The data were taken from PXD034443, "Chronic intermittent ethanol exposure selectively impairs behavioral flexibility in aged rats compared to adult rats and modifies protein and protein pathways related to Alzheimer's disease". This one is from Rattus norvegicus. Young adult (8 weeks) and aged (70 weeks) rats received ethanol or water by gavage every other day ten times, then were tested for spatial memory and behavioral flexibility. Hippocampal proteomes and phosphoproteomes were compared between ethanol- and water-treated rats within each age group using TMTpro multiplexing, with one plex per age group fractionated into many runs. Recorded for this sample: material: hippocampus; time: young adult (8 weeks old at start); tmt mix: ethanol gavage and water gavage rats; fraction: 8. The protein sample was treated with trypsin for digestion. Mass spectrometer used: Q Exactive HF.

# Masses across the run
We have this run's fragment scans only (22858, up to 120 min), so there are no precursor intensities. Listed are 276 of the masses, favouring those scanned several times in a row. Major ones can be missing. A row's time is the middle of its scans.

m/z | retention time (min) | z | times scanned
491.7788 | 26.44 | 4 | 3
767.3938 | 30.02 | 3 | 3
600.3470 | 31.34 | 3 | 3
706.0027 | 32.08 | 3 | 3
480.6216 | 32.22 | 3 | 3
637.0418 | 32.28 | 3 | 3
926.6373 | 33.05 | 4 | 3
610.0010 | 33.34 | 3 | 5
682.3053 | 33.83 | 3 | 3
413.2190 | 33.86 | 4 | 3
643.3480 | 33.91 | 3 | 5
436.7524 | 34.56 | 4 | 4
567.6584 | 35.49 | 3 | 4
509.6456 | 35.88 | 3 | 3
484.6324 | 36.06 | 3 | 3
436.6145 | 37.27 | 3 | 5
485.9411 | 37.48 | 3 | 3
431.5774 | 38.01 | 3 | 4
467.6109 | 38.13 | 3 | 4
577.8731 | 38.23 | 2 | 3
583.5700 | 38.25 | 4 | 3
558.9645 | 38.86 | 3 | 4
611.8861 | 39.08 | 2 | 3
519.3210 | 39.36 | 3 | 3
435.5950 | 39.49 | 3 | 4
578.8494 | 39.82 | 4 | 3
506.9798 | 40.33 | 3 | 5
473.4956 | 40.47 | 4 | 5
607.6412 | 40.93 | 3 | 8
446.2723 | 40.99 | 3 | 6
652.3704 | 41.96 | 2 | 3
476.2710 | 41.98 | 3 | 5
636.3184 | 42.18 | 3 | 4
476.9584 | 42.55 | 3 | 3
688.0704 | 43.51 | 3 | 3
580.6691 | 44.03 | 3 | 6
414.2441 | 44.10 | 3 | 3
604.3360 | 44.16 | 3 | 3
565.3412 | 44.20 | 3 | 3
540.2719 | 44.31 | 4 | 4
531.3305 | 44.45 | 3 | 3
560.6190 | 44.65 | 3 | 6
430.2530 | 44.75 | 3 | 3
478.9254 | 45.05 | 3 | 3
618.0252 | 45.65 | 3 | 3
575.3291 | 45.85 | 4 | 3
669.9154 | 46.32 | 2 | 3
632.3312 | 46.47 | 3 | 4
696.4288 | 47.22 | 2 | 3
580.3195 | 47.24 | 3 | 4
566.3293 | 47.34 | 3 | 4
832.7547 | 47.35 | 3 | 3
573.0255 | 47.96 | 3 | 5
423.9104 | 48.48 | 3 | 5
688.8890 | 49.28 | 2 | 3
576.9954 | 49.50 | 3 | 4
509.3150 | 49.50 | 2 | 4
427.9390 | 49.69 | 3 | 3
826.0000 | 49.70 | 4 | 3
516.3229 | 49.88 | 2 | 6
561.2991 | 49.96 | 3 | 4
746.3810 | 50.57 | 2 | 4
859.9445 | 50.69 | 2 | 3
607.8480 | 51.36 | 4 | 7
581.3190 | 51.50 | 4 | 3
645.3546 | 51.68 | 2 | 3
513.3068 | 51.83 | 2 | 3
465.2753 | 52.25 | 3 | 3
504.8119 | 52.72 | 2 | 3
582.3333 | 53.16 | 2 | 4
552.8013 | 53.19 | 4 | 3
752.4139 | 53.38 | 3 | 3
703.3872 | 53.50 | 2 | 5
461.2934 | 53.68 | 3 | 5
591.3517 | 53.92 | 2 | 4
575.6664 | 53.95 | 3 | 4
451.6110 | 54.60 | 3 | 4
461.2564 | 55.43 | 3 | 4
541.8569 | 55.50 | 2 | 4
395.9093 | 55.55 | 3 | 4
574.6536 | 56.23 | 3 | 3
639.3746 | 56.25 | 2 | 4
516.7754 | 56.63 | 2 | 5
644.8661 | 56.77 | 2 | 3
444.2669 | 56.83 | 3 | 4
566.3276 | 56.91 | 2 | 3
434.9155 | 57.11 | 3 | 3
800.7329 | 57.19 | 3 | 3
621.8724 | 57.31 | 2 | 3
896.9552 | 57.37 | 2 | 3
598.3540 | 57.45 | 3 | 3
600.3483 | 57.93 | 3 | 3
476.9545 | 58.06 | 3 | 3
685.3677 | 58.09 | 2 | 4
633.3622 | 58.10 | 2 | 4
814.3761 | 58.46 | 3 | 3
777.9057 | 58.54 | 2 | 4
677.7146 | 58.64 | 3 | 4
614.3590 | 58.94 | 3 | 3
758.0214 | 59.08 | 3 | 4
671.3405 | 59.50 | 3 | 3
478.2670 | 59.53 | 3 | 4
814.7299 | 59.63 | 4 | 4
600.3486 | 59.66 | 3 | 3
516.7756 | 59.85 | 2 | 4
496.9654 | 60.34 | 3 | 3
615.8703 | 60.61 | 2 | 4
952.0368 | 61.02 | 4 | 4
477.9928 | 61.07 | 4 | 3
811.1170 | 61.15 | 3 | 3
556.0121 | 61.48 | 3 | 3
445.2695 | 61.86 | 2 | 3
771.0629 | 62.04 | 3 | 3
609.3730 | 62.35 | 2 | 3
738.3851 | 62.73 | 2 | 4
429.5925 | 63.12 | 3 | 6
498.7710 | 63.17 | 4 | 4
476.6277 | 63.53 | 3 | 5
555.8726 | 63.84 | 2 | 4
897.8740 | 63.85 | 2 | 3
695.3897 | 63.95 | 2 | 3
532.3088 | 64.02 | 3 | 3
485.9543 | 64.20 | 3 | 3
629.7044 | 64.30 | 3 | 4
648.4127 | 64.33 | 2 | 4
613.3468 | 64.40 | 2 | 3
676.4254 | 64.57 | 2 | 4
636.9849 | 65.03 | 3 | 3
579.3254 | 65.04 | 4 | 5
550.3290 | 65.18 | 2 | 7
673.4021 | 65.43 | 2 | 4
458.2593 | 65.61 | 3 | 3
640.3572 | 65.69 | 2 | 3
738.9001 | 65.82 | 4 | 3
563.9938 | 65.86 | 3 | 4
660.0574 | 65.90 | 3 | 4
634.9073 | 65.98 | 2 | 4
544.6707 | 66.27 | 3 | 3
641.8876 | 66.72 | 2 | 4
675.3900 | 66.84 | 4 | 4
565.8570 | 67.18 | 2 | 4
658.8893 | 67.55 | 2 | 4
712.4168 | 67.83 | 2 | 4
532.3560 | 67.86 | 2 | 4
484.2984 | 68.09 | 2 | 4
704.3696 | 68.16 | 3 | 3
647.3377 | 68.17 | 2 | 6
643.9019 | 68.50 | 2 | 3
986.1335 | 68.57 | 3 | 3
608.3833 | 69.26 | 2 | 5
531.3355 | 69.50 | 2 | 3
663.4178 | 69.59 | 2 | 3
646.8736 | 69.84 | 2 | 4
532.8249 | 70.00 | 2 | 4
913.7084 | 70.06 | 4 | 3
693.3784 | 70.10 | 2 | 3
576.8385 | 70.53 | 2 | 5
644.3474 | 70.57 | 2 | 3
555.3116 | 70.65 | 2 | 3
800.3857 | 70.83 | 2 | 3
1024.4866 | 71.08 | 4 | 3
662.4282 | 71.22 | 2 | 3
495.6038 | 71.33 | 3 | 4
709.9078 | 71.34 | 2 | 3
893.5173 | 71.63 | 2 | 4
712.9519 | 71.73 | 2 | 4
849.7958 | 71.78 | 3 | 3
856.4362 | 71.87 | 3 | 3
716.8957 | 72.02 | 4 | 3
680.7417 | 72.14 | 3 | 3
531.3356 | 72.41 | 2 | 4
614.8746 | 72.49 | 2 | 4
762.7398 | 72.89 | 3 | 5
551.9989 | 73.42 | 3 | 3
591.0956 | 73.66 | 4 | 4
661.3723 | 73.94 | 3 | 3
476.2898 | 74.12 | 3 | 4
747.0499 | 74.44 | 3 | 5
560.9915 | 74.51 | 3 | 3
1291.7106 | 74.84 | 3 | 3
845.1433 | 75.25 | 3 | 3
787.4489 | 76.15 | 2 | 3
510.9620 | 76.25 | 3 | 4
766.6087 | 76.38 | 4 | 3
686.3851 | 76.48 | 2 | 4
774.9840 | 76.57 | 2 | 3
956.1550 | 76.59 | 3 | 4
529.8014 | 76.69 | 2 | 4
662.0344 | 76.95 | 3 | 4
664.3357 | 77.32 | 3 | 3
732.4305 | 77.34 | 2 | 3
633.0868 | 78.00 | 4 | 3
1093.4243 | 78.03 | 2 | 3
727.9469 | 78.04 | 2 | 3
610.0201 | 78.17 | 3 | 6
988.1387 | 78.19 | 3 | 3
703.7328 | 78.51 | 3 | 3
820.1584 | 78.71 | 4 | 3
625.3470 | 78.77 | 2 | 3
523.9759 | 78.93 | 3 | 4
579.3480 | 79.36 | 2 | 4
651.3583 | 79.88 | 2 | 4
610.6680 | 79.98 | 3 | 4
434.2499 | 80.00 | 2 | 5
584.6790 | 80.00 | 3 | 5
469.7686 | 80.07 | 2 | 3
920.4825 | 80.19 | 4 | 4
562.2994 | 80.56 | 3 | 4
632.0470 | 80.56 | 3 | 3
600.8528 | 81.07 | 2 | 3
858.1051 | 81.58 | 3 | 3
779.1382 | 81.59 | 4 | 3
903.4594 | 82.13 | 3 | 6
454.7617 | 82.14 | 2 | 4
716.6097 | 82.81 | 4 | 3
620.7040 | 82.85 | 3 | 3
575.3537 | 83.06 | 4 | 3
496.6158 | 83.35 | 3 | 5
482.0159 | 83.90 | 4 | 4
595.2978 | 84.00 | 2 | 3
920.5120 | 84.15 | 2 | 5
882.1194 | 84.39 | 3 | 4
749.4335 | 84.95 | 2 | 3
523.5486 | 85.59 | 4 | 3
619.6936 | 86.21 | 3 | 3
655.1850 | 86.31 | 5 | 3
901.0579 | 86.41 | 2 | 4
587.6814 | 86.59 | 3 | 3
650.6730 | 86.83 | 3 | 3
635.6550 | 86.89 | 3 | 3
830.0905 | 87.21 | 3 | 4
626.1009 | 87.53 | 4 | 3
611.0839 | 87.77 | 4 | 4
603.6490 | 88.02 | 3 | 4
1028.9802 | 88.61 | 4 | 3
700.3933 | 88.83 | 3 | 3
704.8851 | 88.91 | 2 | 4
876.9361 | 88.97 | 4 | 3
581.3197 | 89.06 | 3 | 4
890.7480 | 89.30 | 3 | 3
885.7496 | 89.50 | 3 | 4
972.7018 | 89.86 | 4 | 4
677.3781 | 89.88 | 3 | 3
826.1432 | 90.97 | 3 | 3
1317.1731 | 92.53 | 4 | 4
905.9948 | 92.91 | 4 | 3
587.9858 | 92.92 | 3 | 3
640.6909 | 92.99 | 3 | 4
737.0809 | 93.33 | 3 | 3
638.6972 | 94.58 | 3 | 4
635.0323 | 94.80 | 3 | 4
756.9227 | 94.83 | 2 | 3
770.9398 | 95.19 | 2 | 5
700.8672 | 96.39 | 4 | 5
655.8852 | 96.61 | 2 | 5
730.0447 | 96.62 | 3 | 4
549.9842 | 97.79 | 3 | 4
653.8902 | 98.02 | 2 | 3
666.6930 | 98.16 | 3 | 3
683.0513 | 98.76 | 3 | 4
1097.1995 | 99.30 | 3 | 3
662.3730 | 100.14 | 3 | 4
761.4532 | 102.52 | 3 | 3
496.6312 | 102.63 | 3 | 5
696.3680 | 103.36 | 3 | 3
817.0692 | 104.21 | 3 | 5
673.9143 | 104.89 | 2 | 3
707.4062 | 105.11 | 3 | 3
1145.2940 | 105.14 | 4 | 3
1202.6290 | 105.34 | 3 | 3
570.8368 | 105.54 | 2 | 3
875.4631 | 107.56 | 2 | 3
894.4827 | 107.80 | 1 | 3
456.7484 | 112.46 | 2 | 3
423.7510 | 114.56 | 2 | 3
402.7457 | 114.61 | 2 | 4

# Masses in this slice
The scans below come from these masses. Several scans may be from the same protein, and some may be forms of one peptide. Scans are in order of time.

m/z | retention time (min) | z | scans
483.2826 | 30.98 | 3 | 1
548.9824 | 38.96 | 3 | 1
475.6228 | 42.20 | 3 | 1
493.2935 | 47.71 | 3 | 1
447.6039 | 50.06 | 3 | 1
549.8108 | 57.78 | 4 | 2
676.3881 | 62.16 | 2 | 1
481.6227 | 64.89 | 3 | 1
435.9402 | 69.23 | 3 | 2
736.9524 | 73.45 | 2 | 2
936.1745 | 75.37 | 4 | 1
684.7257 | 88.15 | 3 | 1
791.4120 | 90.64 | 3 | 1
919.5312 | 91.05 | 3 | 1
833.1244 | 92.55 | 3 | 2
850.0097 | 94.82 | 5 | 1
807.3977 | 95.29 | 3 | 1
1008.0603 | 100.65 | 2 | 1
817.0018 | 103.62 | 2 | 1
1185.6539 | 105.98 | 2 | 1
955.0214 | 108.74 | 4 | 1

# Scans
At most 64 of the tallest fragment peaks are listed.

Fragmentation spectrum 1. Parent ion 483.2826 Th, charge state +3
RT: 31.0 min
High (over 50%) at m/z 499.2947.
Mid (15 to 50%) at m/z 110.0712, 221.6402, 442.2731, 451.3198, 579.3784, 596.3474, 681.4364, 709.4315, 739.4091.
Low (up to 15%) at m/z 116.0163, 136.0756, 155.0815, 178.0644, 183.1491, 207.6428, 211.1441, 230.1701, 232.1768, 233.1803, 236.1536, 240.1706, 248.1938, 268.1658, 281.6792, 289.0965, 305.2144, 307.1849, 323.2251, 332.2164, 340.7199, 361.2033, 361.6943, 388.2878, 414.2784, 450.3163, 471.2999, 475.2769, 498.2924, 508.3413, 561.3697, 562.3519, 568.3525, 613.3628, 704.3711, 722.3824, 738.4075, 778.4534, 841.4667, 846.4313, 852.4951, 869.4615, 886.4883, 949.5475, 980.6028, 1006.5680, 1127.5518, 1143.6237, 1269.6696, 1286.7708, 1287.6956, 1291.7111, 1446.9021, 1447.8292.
Match: [TMTpro]-HGPIC[Carbamidomethyl]QK[TMTpro] (very strong, 99%)
From: Zinc finger C2HC domain-containing protein 1A (Zc2hc1a, A0A8I6AU51)
Ions assigned: 499.2947 b2 | 681.4364 a4 | 739.4091 y3 | 451.3198 y1 | 442.2731 b1 | 596.3474 b3 | 579.3784 y2 | 709.4315 b4 | 221.6402 b1²⁺ | 110.0712 imm(H) | 414.2784 a1 | 183.1491 PI-CO internal | 562.3519 y2-NH3 | 305.2144 tag ion | 155.0815 GP internal | 568.3525 a3 | 852.4951 y4 | 841.4667 a5 | 869.4615 b5 | 561.3697 y2-H2O | 722.3824 y3-NH3 | 1006.5680 y6 | 949.5475 y5 | 1447.8292 precursor | 211.1441 PI internal | 289.0965 C[Carbamidomethyl]Q internal | 281.6792 y2-NH3²⁺ | 268.1658 GPI internal | 471.2999 a2 | 475.2769 y5²⁺ | 361.6943 y3-NH3²⁺

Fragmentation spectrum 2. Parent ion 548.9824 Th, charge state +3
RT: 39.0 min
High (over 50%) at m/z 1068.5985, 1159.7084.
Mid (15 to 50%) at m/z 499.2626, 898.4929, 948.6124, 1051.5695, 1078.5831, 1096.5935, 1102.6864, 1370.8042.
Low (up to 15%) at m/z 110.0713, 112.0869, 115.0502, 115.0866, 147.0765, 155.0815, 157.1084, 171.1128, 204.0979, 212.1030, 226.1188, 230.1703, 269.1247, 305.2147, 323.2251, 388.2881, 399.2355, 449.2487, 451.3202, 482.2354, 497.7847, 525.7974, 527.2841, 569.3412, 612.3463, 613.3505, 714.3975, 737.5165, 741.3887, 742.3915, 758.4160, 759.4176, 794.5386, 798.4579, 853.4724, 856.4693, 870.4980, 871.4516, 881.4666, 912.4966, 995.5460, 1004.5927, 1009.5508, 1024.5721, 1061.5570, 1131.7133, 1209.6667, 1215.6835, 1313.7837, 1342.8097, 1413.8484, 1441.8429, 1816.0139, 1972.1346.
Match: [TMTpro]-K[TMTpro]GPGPGGPGGAGGA (very strong, 99%)
From: Neurogranin (Nrgn, Q04940)
Ions assigned: 1159.7084 b7 | 1370.8042 b10 | 948.6124 b4 | 1102.6864 b6 | 147.0765 y2 | 1313.7837 b9 | 212.1030 GPG internal | 204.0979 y3 | 794.5386 b2 | 737.5165 b1 | 1441.8429 b11 | 1131.7133 a7 | 1413.8484 a11 | 305.2147 tag ion | 1342.8097 a10 | 269.1247 GPGG internal

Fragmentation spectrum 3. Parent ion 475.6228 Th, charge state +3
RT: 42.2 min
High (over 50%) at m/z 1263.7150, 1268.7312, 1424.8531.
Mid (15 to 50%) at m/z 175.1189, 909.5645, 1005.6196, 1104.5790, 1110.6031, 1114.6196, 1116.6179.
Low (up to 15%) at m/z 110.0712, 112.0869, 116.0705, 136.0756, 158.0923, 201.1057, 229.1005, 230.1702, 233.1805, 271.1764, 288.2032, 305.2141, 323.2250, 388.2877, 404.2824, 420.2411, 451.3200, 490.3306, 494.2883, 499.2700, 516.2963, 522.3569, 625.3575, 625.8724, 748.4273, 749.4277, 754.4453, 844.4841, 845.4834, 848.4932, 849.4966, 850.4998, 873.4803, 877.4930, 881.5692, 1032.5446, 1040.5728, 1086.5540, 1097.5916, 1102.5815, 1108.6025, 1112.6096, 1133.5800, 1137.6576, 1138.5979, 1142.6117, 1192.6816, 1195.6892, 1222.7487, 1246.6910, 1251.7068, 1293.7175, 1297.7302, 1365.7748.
Match: [TMTpro]-DGK[TMTpro]PMLR (strong, 95%)
From: Serine-threonine kinase receptor-associated protein (Strap, Q5XIG8)
Ions assigned: 1424.8531 precursor | 1005.6196 y6 | 175.1189 y1 | 909.5645 b3 | 1137.6576 b5 | 516.2963 y4 | 420.2411 b1 | 499.2700 y4-NH3 | 305.2141 tag ion | 881.5692 a3 | 158.0923 y1-NH3 | 271.1764 y2-NH3 | 625.8724 b6²⁺ | 288.2032 y2 | 112.0869 imm(R-NH3)

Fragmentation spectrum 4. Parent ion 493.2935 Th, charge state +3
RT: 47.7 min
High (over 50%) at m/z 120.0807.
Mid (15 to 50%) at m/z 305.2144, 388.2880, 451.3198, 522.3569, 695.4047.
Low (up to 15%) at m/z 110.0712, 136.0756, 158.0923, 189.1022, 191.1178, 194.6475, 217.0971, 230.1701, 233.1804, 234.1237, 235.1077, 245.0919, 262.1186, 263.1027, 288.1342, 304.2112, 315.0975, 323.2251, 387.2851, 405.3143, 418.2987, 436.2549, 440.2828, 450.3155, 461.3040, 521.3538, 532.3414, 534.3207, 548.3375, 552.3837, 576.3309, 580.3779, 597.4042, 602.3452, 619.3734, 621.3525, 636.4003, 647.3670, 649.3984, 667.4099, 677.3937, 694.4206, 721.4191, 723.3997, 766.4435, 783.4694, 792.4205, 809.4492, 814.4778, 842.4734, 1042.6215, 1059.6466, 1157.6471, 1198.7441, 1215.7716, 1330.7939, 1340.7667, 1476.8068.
Match: FDK[TMTpro]FNAK[TMTpro] (very strong, 99%)
From: AMP deaminase 2 (Ampd2, Q02356)
Ions assigned: 120.0807 imm(F) | 451.3198 y1 | 695.4047 b3 | 522.3569 y2 | 305.2144 tag ion | 636.4003 y3 | 548.3375 DK[TMTpro] internal | 235.1077 a2 | 263.1027 b2 | 619.3734 y3-NH3 | 552.3837 K[TMTpro]F-CO internal | 667.4099 a3 | 262.1186 FN internal | 842.4734 b4 | 814.4778 a4 | 783.4694 y4 | 766.4435 y4-NH3 | 580.3779 K[TMTpro]F internal | 677.3937 b3-H2O | 694.4206 K[TMTpro]FN internal | 809.4492 DK[TMTpro]FN internal | 245.0919 b2-H2O | 1215.7716 y5 | 1330.7939 y6 | 1198.7441 y5-NH3 | 234.1237 FN-CO internal

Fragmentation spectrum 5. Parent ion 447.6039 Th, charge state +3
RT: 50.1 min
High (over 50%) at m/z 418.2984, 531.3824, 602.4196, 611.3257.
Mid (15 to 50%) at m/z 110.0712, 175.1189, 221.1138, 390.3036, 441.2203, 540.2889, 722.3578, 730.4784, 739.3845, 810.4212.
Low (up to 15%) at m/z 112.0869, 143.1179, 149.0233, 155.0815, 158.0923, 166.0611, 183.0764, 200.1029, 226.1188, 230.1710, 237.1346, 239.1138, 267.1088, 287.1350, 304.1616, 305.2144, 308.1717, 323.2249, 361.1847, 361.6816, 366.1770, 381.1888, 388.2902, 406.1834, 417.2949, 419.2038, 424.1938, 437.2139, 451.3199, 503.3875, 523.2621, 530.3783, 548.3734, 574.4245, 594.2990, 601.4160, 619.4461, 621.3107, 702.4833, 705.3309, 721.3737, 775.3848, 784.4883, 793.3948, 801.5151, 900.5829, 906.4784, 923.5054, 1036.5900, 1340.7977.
Match: [TMTpro]-LLAQAVHER (very strong, 99%)
From: a variant or close relative of Acyl-coenzyme A thioesterase 1 (Acot1, O88267)
Ions assigned: 531.3824 b2 | 418.2984 b1 | 611.3257 y5 | 602.4196 b3 | 441.2203 y3 | 540.2889 y4 | 739.3845 y6 | 175.1189 y1 | 722.3578 y6-NH3 | 110.0712 imm(H) | 810.4212 y7 | 730.4784 b4 | 221.1138 y3²⁺ | 390.3036 a1 | 305.2144 tag ion | 304.1616 y2 | 801.5151 b5 | 923.5054 y8 | 424.1938 y3-NH3 | 361.6816 y6-NH3²⁺ | 200.1029 AQ internal | 793.3948 y7-NH3 | 267.1088 HE internal | 503.3875 a2 | 594.2990 y5-NH3 | 237.1346 VH internal | 308.1717 AVH internal | 574.4245 a3 | 523.2621 y4-NH3 | 721.3737 y6-H2O | 702.4833 a4 | 906.4784 y8-NH3 | 900.5829 b6 | 437.2139 AVHE internal | 784.4883 b5-NH3 | 1340.7977 precursor | 158.0923 y1-NH3 | 287.1350 y2-NH3 | 112.0869 imm(R-NH3) | 239.1138 HE-CO internal | 366.1770 VHE internal

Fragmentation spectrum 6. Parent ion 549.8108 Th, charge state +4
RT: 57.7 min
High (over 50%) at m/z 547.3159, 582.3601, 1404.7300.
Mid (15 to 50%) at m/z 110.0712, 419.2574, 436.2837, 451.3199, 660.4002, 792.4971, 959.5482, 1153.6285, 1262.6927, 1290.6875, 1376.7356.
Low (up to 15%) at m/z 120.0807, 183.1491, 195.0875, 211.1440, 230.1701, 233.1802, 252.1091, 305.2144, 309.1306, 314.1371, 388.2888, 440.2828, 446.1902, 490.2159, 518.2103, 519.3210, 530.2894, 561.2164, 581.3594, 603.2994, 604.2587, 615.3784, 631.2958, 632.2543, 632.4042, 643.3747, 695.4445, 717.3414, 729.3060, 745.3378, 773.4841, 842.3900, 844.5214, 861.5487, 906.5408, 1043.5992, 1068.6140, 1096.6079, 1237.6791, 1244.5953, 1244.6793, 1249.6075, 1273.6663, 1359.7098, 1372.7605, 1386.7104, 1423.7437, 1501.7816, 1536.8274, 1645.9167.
Match: [TMTpro]-NQLLADHGHNPLMK[TMTpro] (very strong, 99%)
From: Dedicator of cytokinesis 9 (Dock9, F1LSM8)
Ions assigned: 1404.7300 b10 | 582.3601 y2 | 547.3159 b2 | 1290.6875 b9 | 451.3199 y1 | 660.4002 b3 | 1262.6927 a9 | 792.4971 y4 | 1376.7356 a10 | 1153.6285 b8 | 110.0712 imm(H) | 959.5482 b6 | 419.2574 b1 | 695.4445 y3 | 1386.7104 b10-H2O | 183.1491 PL-CO internal | 773.4841 b4 | 519.3210 a2 | 305.2144 tag ion | 1501.7816 b11 | 1423.7437 y10 | 1536.8274 y11 | 446.1902 HGHN internal | 844.5214 b5 | 906.5408 y5 | 195.0875 HG internal | 1237.6791 y8 | 309.1306 GHN internal | 632.4042 a3 | 1068.6140 a7 | 1096.6079 b7 | 252.1091 HN internal | 211.1440 PL internal | 530.2894 b2-NH3 | 1273.6663 b9-NH3 | 1043.5992 y6 | 643.3747 b3-NH3

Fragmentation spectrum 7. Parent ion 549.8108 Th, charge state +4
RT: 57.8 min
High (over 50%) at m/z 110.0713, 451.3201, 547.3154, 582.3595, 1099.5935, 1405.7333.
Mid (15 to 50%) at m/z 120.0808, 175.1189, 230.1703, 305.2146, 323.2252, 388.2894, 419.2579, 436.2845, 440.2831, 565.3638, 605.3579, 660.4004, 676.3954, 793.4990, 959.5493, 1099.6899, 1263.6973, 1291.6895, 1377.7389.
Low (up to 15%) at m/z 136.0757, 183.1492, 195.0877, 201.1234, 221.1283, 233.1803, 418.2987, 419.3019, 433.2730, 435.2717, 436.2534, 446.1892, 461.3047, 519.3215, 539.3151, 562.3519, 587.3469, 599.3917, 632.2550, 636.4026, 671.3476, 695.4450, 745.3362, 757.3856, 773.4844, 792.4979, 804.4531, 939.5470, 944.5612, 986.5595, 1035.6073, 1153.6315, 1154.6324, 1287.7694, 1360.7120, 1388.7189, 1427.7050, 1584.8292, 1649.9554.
Same precursor as scan 6 and at about the same time. Shared peaks include that scan's b3, b4, b6, b8, y1, y2, y3 and y4.
Match: [TMTpro]-NQLLADHGHNPLMK[TMTpro] (very strong, 99%)
From: Dedicator of cytokinesis 9 (Dock9, F1LSM8)
Ions assigned: 1405.7333 y10-H2O | 451.3201 y1 | 582.3595 y2 | 547.3154 b2 | 110.0713 imm(H) | 660.4004 b3 | 305.2146 tag ion | 419.2579 b1 | 959.5493 b6 | 792.4979 y4 | 695.4450 y3 | 519.3215 a2 | 773.4844 b4 | 446.1892 HGHN internal | 195.0877 HG internal | 1153.6315 b8

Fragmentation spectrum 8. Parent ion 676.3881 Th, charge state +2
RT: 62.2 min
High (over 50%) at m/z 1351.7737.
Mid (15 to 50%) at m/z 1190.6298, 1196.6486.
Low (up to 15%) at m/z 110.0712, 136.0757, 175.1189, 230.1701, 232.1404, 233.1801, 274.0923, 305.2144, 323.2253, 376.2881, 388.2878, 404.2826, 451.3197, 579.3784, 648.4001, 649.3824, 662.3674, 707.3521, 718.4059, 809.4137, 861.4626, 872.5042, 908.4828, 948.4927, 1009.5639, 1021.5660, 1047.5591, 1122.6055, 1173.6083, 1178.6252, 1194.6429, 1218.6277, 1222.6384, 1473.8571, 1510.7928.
Match: [TMTpro]-VSSAC[Carbamidomethyl]VLVGR (strong, 90%)
From: Protein FAM234A (Fam234a, Q5M7W6)
Ions assigned: 1351.7737 precursor | 948.4927 y9 | 305.2144 tag ion | 908.4828 b6 | 809.4137 b5 | 404.2826 b1 | 1021.5660 b7 | 175.1189 y1 | 376.2881 a1 | 649.3824 b4 | 861.4626 y8 | 232.1404 y2

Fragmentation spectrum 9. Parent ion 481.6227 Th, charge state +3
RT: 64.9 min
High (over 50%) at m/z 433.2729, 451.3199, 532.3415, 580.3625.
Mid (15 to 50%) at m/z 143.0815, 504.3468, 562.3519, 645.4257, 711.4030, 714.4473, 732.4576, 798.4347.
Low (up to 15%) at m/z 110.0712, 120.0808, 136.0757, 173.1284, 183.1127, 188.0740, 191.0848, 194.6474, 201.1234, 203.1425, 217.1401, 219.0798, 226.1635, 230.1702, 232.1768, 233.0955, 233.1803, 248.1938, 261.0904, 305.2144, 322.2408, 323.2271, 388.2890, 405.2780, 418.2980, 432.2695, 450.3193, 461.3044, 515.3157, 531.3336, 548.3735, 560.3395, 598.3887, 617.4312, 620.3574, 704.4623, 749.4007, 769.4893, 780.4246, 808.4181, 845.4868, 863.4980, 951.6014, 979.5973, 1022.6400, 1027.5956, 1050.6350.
Match: [TMTpro]-QVLSMEK[TMTpro] (very strong, 99%)
From: Potassium voltage-gated channel subfamily KQT member 2 (Kcnq2, O88943) (or a close relative)
Ions assigned: 433.2729 b1 | 532.3415 b2 | 451.3199 y1 | 580.3625 y2 | 732.4576 b4 | 714.4473 b4-H2O | 798.4347 y4 | 645.4257 b3 | 562.3519 y2-H2O | 504.3468 a2 | 711.4030 y3 | 191.0848 SM-CO internal | 305.2144 tag ion | 405.2780 a1 | 780.4246 y4-H2O | 617.4312 a3 | 704.4623 a4 | 201.1234 LS internal | 219.0798 SM internal | 233.0955 ME-CO internal | 261.0904 ME internal | 183.1127 LS-H2O internal | 226.1635 y1²⁺ | 515.3157 b2-NH3 | 863.4980 b5 | 845.4868 b5-H2O | 173.1284 LS-CO internal

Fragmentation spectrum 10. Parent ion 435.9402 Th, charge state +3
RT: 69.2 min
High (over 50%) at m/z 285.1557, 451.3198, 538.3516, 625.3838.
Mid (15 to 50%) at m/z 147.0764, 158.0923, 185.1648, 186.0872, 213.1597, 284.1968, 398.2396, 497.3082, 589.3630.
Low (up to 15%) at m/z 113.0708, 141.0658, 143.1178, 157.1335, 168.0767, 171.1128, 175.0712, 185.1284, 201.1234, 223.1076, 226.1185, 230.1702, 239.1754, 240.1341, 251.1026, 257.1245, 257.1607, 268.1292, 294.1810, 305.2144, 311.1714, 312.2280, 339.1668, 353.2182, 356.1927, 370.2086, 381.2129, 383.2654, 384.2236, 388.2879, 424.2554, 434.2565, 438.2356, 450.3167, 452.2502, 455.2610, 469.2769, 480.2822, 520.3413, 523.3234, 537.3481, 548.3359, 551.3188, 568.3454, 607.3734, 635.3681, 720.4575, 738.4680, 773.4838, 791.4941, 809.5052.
Match: NAVIVALSSK[TMTpro] (very strong, 99%)
From: Ubiquitin-conjugating enzyme E2 K (Ube2k, A0A8I6A356)
Ions assigned: 538.3516 y2 | 451.3198 y1 | 625.3838 y3 | 285.1557 b3 | 158.0923 a2 | 398.2396 b4 | 186.0872 b2 | 213.1597 VI internal | 185.1648 VI-CO internal | 284.1968 AVI internal | 497.3082 b5 | 147.0764 SS-CO internal | 607.3734 y3-H2O | 305.2144 tag ion | 171.1128 AV internal | 738.4680 y4 | 791.4941 y5-H2O | 312.2280 VIV internal | 809.5052 y5 | 568.3454 b6 | 257.1607 a3 | 157.1335 AL-CO internal | 551.3188 b6-NH3 | 383.2654 AVIV internal | 143.1178 AV-CO internal | 381.2129 b4-NH3 | 175.0712 SS internal | 520.3413 y2-H2O | 720.4575 y4-H2O | 480.2822 b5-NH3 | 168.0767 b2-H2O | 268.1292 b3-NH3 | 185.1284 AL internal | 201.1234 LS internal

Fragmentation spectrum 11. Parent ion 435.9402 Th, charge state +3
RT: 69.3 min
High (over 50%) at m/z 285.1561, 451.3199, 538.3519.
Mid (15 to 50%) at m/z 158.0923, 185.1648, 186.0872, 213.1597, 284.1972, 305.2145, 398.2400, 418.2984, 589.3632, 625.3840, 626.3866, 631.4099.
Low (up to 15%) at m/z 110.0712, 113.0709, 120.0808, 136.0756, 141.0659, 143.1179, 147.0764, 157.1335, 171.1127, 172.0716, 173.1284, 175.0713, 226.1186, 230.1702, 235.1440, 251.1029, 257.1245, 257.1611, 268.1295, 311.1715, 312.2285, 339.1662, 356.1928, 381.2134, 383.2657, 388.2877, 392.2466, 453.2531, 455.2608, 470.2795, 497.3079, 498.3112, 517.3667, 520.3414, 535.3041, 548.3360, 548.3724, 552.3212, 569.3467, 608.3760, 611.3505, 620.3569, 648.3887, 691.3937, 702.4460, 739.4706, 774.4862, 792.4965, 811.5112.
Same precursor as scan 10 and at about the same time. Recurring here: that scan's b2, b3, b4, b5, y1, y2 and y3.
Match: NAVIVALSSK[TMTpro] (very strong, 99%)
From: Ubiquitin-conjugating enzyme E2 K (Ube2k, A0A8I6A356)
Ions assigned: 451.3199 y1 | 538.3519 y2 | 285.1561 b3 | 398.2400 b4 | 158.0923 a2 | 186.0872 b2 | 305.2145 tag ion | 625.3840 y3 | 213.1597 VI internal | 284.1972 AVI internal | 185.1648 VI-CO internal | 147.0764 SS-CO internal | 171.1127 AV internal | 312.2285 VIV internal | 257.1611 a3 | 520.3414 y2-H2O | 143.1179 AV-CO internal | 268.1295 b3-NH3 | 383.2657 AVIV internal | 381.2134 b4-NH3 | 175.0713 SS internal | 497.3079 b5

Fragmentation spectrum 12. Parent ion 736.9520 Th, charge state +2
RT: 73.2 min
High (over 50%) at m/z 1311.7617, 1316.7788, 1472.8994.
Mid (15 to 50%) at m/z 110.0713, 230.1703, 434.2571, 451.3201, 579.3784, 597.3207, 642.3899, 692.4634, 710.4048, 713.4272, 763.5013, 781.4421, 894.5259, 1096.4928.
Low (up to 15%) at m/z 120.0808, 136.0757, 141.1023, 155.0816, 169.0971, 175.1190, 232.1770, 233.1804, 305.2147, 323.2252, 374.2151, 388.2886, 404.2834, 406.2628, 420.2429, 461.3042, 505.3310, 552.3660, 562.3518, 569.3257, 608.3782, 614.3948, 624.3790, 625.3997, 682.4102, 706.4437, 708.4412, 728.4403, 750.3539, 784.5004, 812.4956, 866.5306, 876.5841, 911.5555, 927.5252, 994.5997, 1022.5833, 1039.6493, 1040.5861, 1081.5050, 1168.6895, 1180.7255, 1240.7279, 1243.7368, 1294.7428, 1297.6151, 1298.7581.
Match: [TMTpro]-EYLALQK[TMTpro] (very strong, 99%)
From: La-related protein 7 (Larp7, Q5XI01)
Ions assigned: 1472.8994 precursor | 781.4421 b4 | 451.3201 y1 | 710.4048 b3 | 894.5259 b5 | 434.2571 b1 | 579.3784 y2 | 597.3207 b2 | 763.5013 y4 | 692.4634 y3 | 305.2147 tag ion | 1022.5833 b6 | 1039.6493 y6 | 876.5841 y5 | 682.4102 a3 | 136.0757 imm(Y) | 406.2628 a1 | 562.3518 y2-NH3 | 569.3257 a2 | 866.5306 a5 | 728.4403 precursor-NH3²⁺

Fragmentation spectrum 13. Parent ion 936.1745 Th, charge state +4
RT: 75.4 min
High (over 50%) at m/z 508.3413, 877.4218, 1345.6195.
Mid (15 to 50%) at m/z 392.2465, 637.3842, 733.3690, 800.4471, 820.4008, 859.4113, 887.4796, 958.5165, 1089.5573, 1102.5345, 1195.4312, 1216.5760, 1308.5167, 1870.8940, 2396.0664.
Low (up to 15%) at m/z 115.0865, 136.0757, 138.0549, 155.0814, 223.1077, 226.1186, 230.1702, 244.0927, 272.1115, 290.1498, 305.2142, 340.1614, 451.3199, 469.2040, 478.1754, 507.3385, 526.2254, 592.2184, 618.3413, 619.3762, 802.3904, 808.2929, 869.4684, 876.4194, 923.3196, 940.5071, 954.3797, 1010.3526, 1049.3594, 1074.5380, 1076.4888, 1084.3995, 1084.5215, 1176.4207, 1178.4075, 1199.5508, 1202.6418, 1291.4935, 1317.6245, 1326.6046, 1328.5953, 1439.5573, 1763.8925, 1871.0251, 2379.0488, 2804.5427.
Match: [TMTpro]-SPEDSGPQNEPGYC[Carbamidomethyl]NSEDSGQLMASYEGK[TMTpro] (very strong, 99%)
From: Non-lysosomal glucosylceramidase (Gba2, Q5M868)
Ions assigned: 1345.6195 b10 | 508.3413 y2 | 877.4218 b6 | 637.3842 y3 | 887.4796 y5 | 800.4471 y4 | 733.3690 b4 | 958.5165 y6 | 820.4008 b5 | 1102.5345 b8 | 392.2465 b1 | 859.4113 b6-H2O | 1089.5573 y7 | 1216.5760 b9 | 136.0757 imm(Y) | 1328.5953 b10-NH3 | 451.3199 y1 | 618.3413 b3 | 226.1186 PQ internal | 1202.6418 y8 | 1199.5508 b9-NH3 | 340.1614 PQN internal | 469.2040 PQNE internal | 2379.0488 y19-H2O | 802.3904 b5-H2O | 478.1754 PGYC[Carbamidomethyl] internal | 244.0927 NE internal | 592.2184 PGYC[Carbamidomethyl]N internal | 1317.6245 a10 | 305.2142 tag ion | 619.3762 y3-H2O | 869.4684 y5-H2O | 155.0814 GP internal | 1074.5380 a8 | 1084.5215 b8-H2O | 940.5071 y6-H2O

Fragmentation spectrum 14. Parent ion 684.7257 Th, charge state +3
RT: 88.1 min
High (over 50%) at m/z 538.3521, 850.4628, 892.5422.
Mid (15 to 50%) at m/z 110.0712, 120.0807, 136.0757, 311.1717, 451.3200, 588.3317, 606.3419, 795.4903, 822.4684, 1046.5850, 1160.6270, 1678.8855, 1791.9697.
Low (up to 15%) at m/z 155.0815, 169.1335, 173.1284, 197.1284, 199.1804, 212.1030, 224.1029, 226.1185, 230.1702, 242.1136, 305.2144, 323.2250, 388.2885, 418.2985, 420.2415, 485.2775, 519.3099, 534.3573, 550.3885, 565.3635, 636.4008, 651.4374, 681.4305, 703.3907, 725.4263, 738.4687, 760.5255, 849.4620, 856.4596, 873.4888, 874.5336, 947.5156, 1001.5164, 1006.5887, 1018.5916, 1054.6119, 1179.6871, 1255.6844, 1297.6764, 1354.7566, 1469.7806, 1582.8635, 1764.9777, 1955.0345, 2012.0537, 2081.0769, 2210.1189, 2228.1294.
Match: [TMTpro]-DVSPFPVNPGSISK[TMTpro] (very strong, 99%)
From: Dedicator of cytokinesis 9 (Dock9, F1LSM8)
Ions assigned: 850.4628 b5 | 538.3521 y2 | 892.5422 y6 | 451.3200 y1 | 606.3419 b3 | 822.4684 a5 | 120.0807 imm(F) | 311.1717 PVN internal | 588.3317 b3-H2O | 795.4903 y5 | 1160.6270 b8 | 1046.5850 b7 | 651.4374 y3 | 738.4687 y4 | 169.1335 PV-CO internal | 305.2144 tag ion | 420.2415 b1 | 519.3099 b2 | 242.1136 PGS internal | 197.1284 PV internal | 703.3907 b4 | 155.0815 PG internal | 224.1029 PGS-H2O internal | 947.5156 b6 | 1006.5887 y7 | 874.5336 y6-H2O | 1018.5916 a7 | 1297.6764 b10-NH3 | 212.1030 NP internal

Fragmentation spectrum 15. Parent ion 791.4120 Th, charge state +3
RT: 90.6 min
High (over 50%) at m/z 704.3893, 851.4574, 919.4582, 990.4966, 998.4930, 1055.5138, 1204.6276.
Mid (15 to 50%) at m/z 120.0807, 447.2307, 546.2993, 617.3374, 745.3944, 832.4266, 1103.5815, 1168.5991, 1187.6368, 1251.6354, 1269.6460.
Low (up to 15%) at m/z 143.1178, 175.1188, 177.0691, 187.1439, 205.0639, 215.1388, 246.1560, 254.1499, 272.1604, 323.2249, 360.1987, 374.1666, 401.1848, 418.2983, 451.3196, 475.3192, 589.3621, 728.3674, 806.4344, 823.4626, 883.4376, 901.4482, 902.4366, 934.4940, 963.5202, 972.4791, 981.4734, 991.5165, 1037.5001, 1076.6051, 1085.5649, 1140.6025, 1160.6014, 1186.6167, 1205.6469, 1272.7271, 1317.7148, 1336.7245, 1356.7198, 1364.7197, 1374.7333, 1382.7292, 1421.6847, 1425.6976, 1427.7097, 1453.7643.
Match: [TMTpro]-LGNDFM[Oxidation]GLTLASSQAVSNAR (very strong, 99%)
From: Glyoxalase domain-containing protein 4 (Glod4, Q5I0D1)
Ions assigned: 704.3893 b4 | 990.4966 y10 | 851.4574 b5 | 919.4582 y9 | 998.4930 b6 | 1055.5138 b7 | 1204.6276 y12 | 120.0807 imm(F) | 1103.5815 y11 | 832.4266 y8 | 1251.6354 b9-H2O | 1269.6460 b9 | 447.2307 y4 | 617.3374 y6 | 745.3944 y7 | 1168.5991 b8 | 546.2993 y5 | 418.2983 b1 | 1374.7333 y14 | 254.1499 GLT-H2O internal | 823.4626 a5 | 589.3621 b3 | 205.0639 M[Oxidation]G internal | 972.4791 y10-H2O | 934.4940 b6-CH4SO | 1186.6167 y12-H2O | 175.1188 y1 | 1205.6469 b9-CH4SO | 215.1388 LT internal | 187.1439 LT-CO internal | 991.5165 b7-CH4SO | 1037.5001 b7-H2O | 1364.7197 b10-H2O | 1140.6025 a8 | 981.4734 b6-NH3 | 272.1604 GLT internal | 246.1560 y2 | 1085.5649 y11-H2O | 360.1987 y3 | 374.1666 ASSQ internal | 902.4366 y9-NH3 | 475.3192 b2 | 1453.7643 b11 | 1356.7198 y14-H2O | 901.4482 y9-H2O | 1382.7292 b10 | 728.3674 y7-NH3 | 1317.7148 y13 | 177.0691 M[Oxidation]G-CO internal | 883.4376 y17-H2O²⁺

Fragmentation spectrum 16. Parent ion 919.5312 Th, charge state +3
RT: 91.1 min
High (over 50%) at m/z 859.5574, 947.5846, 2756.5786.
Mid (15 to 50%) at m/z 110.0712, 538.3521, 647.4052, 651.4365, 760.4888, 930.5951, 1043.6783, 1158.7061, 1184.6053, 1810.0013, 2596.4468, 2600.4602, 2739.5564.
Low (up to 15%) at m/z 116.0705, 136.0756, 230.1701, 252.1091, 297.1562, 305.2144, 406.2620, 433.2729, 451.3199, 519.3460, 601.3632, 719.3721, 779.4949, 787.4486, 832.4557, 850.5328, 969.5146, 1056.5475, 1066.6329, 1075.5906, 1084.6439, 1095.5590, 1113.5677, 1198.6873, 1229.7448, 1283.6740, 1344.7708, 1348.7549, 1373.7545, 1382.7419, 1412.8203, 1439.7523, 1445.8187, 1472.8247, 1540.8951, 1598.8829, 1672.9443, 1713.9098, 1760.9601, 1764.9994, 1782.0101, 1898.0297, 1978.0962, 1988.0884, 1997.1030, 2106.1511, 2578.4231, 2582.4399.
Match: [TMTpro]-TLQLVALDADTINHPAQLSK[TMTpro] (very strong, 99%)
From: Voltage-dependent L-type calcium channel subunit beta-1 (Cacnb1, P54283)
Ions assigned: 947.5846 y6 | 2756.5786 precursor | 859.5574 b5 | 110.0712 imm(H) | 930.5951 b6 | 760.4888 b4 | 647.4052 b3 | 538.3521 y2 | 1043.6783 b7 | 651.4365 y3 | 1158.7061 b8 | 1810.0013 b14 | 451.3199 y1 | 1198.6873 y8 | 850.5328 y5 | 1445.8187 b11 | 1084.6439 y7 | 779.4949 y4 | 1066.6329 y7-H2O | 406.2620 b1 | 519.3460 b2 | 1344.7708 b10 | 1412.8203 y10 | 1598.8829 y12 | 1672.9443 b13 | 1898.0297 y15 | 305.2144 tag ion | 1229.7448 b9 | 297.1562 PAQ internal | 1782.0101 a14 | 1540.8951 b12-H2O | 1997.1030 y16 | 1978.0962 b16 | 252.1091 NH internal | 1713.9098 y13 | 2106.1511 b17

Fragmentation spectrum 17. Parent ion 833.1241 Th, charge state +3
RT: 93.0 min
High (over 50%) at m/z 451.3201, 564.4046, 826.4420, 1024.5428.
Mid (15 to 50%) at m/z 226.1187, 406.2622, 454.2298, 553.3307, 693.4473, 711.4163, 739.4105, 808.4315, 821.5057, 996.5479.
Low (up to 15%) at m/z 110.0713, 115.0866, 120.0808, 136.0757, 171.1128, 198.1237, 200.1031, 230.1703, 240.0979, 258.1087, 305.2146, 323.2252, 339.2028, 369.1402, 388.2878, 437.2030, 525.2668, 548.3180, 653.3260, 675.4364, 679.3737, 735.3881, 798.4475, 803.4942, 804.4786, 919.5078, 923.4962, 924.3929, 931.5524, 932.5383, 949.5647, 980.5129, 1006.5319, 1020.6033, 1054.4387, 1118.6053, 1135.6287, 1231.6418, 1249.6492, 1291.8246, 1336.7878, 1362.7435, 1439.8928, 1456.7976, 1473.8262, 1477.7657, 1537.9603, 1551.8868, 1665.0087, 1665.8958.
Match: [TMTpro]-TFWSPTPQLDAQQEIK[TMTpro] (very strong, 99%)
From: WD repeat-containing protein 41 (Wdr41, B2RYI7)
Ions assigned: 826.4420 b4 | 1024.5428 b6 | 451.3201 y1 | 564.4046 y2 | 739.4105 b3 | 226.1187 PQ internal | 693.4473 y3 | 454.2298 PQLD internal | 821.5057 y4 | 553.3307 b2 | 808.4315 b4-H2O | 406.2622 b1 | 996.5479 a6 | 711.4163 a3 | 804.4786 y4-NH3 | 1249.6492 b8 | 339.2028 PQL internal | 1135.6287 y7 | 932.5383 y5-NH3 | 1020.6033 y6 | 1473.8262 y10 | 949.5647 y5 | 1006.5319 b6-H2O | 803.4942 y4-H2O | 653.3260 PQLDAQ internal | 798.4475 a4 | 305.2146 tag ion | 1362.7435 b9 | 1477.7657 b10 | 525.2668 PQLDA internal | 931.5524 y5-H2O | 675.4364 y3-H2O | 240.0979 QE-H2O internal | 120.0808 imm(F) | 198.1237 PQ-CO internal | 258.1087 QE internal | 923.4962 b5 | 1118.6053 y7-NH3 | 1456.7976 y10-NH3 | 1231.6418 b8-H2O | 200.1031 AQ internal

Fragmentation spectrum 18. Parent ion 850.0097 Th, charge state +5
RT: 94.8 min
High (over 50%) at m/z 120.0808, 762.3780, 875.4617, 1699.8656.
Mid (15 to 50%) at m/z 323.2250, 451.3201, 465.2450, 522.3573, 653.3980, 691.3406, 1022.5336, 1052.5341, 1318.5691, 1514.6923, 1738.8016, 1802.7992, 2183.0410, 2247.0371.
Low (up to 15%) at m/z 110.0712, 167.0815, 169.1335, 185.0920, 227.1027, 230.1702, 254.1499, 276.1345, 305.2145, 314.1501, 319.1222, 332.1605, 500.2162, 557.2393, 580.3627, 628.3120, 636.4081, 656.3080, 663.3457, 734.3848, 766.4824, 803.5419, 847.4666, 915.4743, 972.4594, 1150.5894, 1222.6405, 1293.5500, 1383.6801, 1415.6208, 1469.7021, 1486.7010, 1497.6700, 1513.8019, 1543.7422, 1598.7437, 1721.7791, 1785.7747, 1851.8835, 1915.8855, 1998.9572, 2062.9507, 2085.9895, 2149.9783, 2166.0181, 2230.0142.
Match: [TMTpro]-C[Carbamidomethyl]WSSDTYNPVPGVMDGVPSSNNYQGGFGTTLMAK[TMTpro] (weak, 60%)
From: 3-hydroxyisobutyrate dehydrogenase, mitochondrial (Hibadh, P29266), if the peptide is right
Ions assigned: 120.0808 imm(F) | 522.3573 y2 | 451.3201 y1 | 465.2450 b1 | 653.3980 y3 | 1514.6923 b10 | 1318.5691 b8 | 500.2162 PGVMD internal | 766.4824 y4 | 254.1499 VPG internal | 305.2145 tag ion | 557.2393 PGVMDG internal | 1415.6208 b9 | 1486.7010 a10 | 1497.6700 b10-NH3

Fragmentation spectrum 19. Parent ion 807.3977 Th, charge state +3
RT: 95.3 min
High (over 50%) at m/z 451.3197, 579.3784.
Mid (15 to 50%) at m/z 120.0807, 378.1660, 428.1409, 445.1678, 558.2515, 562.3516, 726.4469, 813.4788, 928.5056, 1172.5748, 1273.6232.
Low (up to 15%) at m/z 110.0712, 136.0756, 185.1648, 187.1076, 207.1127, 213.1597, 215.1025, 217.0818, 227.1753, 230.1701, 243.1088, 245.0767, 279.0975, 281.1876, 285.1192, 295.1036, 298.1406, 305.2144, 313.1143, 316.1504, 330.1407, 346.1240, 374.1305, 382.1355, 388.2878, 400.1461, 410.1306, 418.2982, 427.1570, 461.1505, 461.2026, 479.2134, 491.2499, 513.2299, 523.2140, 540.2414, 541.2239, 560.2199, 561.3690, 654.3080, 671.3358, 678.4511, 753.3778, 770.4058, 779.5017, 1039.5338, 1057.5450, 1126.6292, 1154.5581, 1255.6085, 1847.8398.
Match: DSNGAILVYDVTDEDSFQK[TMTpro] (very strong, 99%)
From: Ras-related protein Rab-21 (Rab21, Q6AXT5)
Ions assigned: 451.3197 y1 | 579.3784 y2 | 120.0807 imm(F) | 562.3516 y2-NH3 | 726.4469 y3 | 813.4788 y4 | 445.1678 b5 | 928.5056 y5 | 1273.6232 y8 | 378.1660 VYD internal | 558.2515 b6 | 428.1409 b5-NH3 | 1172.5748 y7 | 279.0975 YD internal | 374.1305 b4 | 136.0756 imm(Y) | 671.3358 b7 | 1057.5450 y6 | 541.2239 b6-NH3 | 305.2144 tag ion | 427.1570 b5-H2O | 217.0818 TD internal | 491.2499 LVYD internal | 461.1505 TDED internal | 770.4058 b8 | 243.1088 NGA internal | 245.0767 DE internal | 213.1597 LV internal | 654.3080 b7-NH3 | 561.3690 y2-H2O | 185.1648 LV-CO internal | 540.2414 b6-H2O | 227.1753 IL internal | 1255.6085 y8-H2O | 1039.5338 y6-H2O | 346.1240 TDE internal | 316.1504 DVT internal | 187.1076 DV-CO internal | 753.3778 b8-NH3 | 330.1407 SNGA internal | 1154.5581 y7-H2O | 215.1025 DV internal | 298.1406 DVT-H2O internal | 479.2134 YDVT internal

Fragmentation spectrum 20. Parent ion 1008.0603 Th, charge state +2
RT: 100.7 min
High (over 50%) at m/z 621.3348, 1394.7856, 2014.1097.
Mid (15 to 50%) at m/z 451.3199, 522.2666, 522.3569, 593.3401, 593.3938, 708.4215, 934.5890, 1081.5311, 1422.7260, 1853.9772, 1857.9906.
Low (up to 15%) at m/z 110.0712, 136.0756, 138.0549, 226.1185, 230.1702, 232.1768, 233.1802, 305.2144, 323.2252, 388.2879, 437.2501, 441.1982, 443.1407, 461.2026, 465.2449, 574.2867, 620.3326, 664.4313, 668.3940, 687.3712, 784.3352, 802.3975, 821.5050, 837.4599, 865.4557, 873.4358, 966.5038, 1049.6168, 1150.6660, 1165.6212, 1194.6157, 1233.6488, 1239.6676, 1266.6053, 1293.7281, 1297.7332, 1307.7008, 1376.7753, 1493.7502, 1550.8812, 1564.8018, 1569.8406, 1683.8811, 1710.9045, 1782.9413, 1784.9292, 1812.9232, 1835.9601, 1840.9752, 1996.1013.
Match: [TMTpro]-C[Carbamidomethyl]GVPFTDLLDAAK[TMTpro] (very strong, 99%)
From: AMP deaminase 2 (Ampd2, Q02356)
Ions assigned: 621.3348 b3 | 1394.7856 y10 | 593.3401 a3 | 593.3938 y3 | 522.2666 b2 | 451.3199 y1 | 1081.5311 b7 | 522.3569 y2 | 1422.7260 b10 | 708.4215 y4 | 934.5890 y6 | 465.2449 b1 | 821.5050 y5 | 305.2144 tag ion | 1194.6157 b8 | 1307.7008 b9 | 1150.6660 y8 | 865.4557 b5 | 1049.6168 y7 | 461.2026 PFTD internal | 1493.7502 b11 | 1564.8018 b12 | 1376.7753 y10-H2O | 966.5038 b6 | 574.2867 PFTDL internal | 1550.8812 y12 | 437.2501 a1 | 687.3712 PFTDLL internal | 1297.7332 y9 | 837.4599 a5

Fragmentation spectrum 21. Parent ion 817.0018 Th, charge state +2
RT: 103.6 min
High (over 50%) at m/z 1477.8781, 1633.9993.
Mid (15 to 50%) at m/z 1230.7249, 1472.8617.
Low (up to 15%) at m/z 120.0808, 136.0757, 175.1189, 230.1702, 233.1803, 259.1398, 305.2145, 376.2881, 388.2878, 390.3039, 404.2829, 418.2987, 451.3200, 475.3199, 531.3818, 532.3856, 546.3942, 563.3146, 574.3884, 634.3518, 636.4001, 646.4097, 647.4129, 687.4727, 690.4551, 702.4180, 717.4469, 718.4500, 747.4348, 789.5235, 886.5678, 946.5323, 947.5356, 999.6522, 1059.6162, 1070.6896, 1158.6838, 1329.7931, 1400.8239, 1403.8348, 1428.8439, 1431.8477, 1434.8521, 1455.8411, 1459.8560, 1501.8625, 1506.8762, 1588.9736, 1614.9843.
Match: [TMTpro]-VAVLQALASTVTR (very strong, 99%)
From: Small ribosomal subunit protein mS39 (Ptcd3, A0A8I6ANU2)
Ions assigned: 404.2829 b1 | 1059.6162 y10 | 886.5678 b6 | 574.3884 b3 | 475.3199 b2 | 1158.6838 y11 | 305.2145 tag ion | 687.4727 b4 | 376.2881 a1 | 175.1189 y1 | 999.6522 b7 | 946.5323 y9 | 1070.6896 b8 | 747.4348 y7 | 634.3518 y6 | 563.3146 y5 | 546.3942 a3 | 259.1398 y2-NH3

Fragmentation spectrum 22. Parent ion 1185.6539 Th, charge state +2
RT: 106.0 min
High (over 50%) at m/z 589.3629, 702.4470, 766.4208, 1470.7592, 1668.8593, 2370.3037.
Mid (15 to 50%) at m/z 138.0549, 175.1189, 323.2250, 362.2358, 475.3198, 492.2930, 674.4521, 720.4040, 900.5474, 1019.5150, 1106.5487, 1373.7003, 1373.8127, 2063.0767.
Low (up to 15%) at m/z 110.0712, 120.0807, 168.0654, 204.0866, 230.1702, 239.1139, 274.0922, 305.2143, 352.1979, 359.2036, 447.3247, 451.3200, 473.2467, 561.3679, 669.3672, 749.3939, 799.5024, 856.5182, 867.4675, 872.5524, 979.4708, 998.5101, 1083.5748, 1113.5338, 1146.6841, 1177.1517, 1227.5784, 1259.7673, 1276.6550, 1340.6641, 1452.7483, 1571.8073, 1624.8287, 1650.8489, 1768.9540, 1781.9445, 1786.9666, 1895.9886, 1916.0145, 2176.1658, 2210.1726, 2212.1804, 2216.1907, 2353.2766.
Match: [TMTpro]-GINLPTPPGLSPSDLDAFVR (very strong, 99%)
From: Coiled-coil and C2 domain-containing protein 1A (Cc2d1a, Q66HA5)
Ions assigned: 2370.3037 precursor | 1668.8593 y16 | 1470.7592 y14 | 702.4470 b4 | 589.3629 b3 | 492.2930 y4 | 900.5474 b6 | 720.4040 y6 | 674.4521 a4 | 475.3198 b2 | 175.1189 y1 | 1019.5150 y9 | 362.2358 b1 | 1373.7003 y13 | 1106.5487 y10 | 1276.6550 y12 | 1452.7483 y14-H2O | 120.0807 imm(F) | 305.2143 tag ion | 1895.9886 y18 | 1650.8489 y16-H2O | 1781.9445 y17 | 872.5524 a6 | 1571.8073 y15 | 447.3247 a2 | 799.5024 b5 | 561.3679 a3

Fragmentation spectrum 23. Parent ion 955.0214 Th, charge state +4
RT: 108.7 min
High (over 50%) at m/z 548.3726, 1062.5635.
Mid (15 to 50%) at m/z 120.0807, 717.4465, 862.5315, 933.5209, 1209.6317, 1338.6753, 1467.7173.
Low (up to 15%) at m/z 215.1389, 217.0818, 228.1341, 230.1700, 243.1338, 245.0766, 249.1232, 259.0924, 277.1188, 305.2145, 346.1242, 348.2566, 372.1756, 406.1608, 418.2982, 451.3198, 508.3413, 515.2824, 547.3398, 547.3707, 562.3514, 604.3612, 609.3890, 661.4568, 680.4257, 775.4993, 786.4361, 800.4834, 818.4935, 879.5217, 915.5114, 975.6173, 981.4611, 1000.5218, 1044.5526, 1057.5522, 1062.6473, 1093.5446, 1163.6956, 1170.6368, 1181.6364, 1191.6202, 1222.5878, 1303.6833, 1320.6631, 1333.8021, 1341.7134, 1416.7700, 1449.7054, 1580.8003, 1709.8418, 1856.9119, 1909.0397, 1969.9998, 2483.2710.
Match: [TMTpro]-IEGLTDEFEELEFLSTINVGLTSISNLPK[TMTpro] (very strong, 99%)
From: Acidic leucine-rich nuclear phosphoprotein 32 family member A (Anp32a, P49911)
Ions assigned: 548.3726 y2 | 1062.5635 b7 | 1467.7173 b10 | 1209.6317 b8 | 1338.6753 b9 | 120.0807 imm(F) | 717.4465 b4 | 862.5315 y5 | 933.5209 b6 | 1580.8003 b11 | 451.3198 y1 | 818.4935 b5 | 1709.8418 b12 | 277.1188 EF internal | 406.1608 EFE internal | 259.0924 EE internal | 661.4568 y3 | 243.1338 EL internal | 775.4993 y4 | 418.2982 b1 | 1333.8021 y10 | 1163.6956 y8 | 1062.6473 y7 | 1856.9119 b13 | 1909.0397 precursor²⁺ | 1449.7054 b10-H2O | 975.6173 y6 | 1191.6202 b8-H2O | 1320.6631 b9-H2O | 915.5114 b6-H2O | 604.3612 b3 | 800.4834 b5-H2O | 547.3398 b2 | 245.0766 DE internal | 1044.5526 b7-H2O | 372.1756 EEL internal | 1181.6364 a8 | 346.1242 TDE internal | 1969.9998 b14 | 305.2145 tag ion | 215.1389 LT internal | 217.0818 TD internal | 228.1341 IN internal | 249.1232 EF-CO internal

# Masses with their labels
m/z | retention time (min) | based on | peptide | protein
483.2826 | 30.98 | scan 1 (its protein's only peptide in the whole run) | [TMTpro]-HGPIC[Carbamidomethyl]QK[TMTpro] | Zc2hc1a (rests on one peptide)
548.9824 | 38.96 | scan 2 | [TMTpro]-K[TMTpro]GPGPGGPGGAGGA | Nrgn
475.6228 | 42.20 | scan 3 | [TMTpro]-DGK[TMTpro]PMLR | Strap
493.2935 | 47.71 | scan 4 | FDK[TMTpro]FNAK[TMTpro] | Ampd2
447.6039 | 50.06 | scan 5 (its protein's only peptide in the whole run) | [TMTpro]-LLAQAVHER | a variant or close relative of Acot1 (rests on one peptide)
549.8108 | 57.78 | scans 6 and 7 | [TMTpro]-NQLLADHGHNPLMK[TMTpro] | Dock9
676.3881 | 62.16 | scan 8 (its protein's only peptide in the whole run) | [TMTpro]-VSSAC[Carbamidomethyl]VLVGR | Fam234a (rests on one peptide)
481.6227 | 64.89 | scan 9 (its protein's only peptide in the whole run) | [TMTpro]-QVLSMEK[TMTpro] | Kcnq2 (or a close relative) (rests on one peptide)
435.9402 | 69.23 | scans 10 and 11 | NAVIVALSSK[TMTpro] | Ube2k
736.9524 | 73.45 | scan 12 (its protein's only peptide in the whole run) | [TMTpro]-EYLALQK[TMTpro] | Larp7 (rests on one peptide)
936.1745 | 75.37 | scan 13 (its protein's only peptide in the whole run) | [TMTpro]-SPEDSGPQNEPGYC[Carbamidomethyl]NSEDSGQLMASYEGK[TMTpro] | Gba2 (rests on one peptide)
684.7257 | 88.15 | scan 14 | [TMTpro]-DVSPFPVNPGSISK[TMTpro] | Dock9
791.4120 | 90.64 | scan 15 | [TMTpro]-LGNDFM[Oxidation]GLTLASSQAVSNAR | Glod4
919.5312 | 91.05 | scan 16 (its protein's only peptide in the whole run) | [TMTpro]-TLQLVALDADTINHPAQLSK[TMTpro] | Cacnb1 (rests on one peptide)
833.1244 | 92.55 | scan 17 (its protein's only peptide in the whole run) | [TMTpro]-TFWSPTPQLDAQQEIK[TMTpro] | Wdr41 (rests on one peptide)
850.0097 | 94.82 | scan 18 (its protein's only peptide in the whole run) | [TMTpro]-C[Carbamidomethyl]WSSDTYNPVPGVMDGVPSSNNYQGGFGTTLMAK[TMTpro] (uncertain) | Hibadh, if the peptide is right (rests on one peptide)
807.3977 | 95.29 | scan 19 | DSNGAILVYDVTDEDSFQK[TMTpro] | Rab21
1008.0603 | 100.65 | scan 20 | [TMTpro]-C[Carbamidomethyl]GVPFTDLLDAAK[TMTpro] | Ampd2
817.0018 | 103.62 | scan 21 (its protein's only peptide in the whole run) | [TMTpro]-VAVLQALASTVTR | Ptcd3 (rests on one peptide)
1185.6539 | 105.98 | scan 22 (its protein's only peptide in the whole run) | [TMTpro]-GINLPTPPGLSPSDLDAFVR | Cc2d1a (rests on one peptide)
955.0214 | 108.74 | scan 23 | [TMTpro]-IEGLTDEFEELEFLSTINVGLTSISNLPK[TMTpro] | Anp32a

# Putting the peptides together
- Scans 4 and 20: 2 peptides of AMP deaminase 2 (Ampd2, Q02356). These scans cover residues 176-188 and 433-439 of its 824 residues.
- Scans 6, 7 and 14: 2 peptides of Dedicator of cytokinesis 9 (Dock9, F1LSM8). These scans cover residues 1181-1194 and 1437-1450 of its 2116 residues.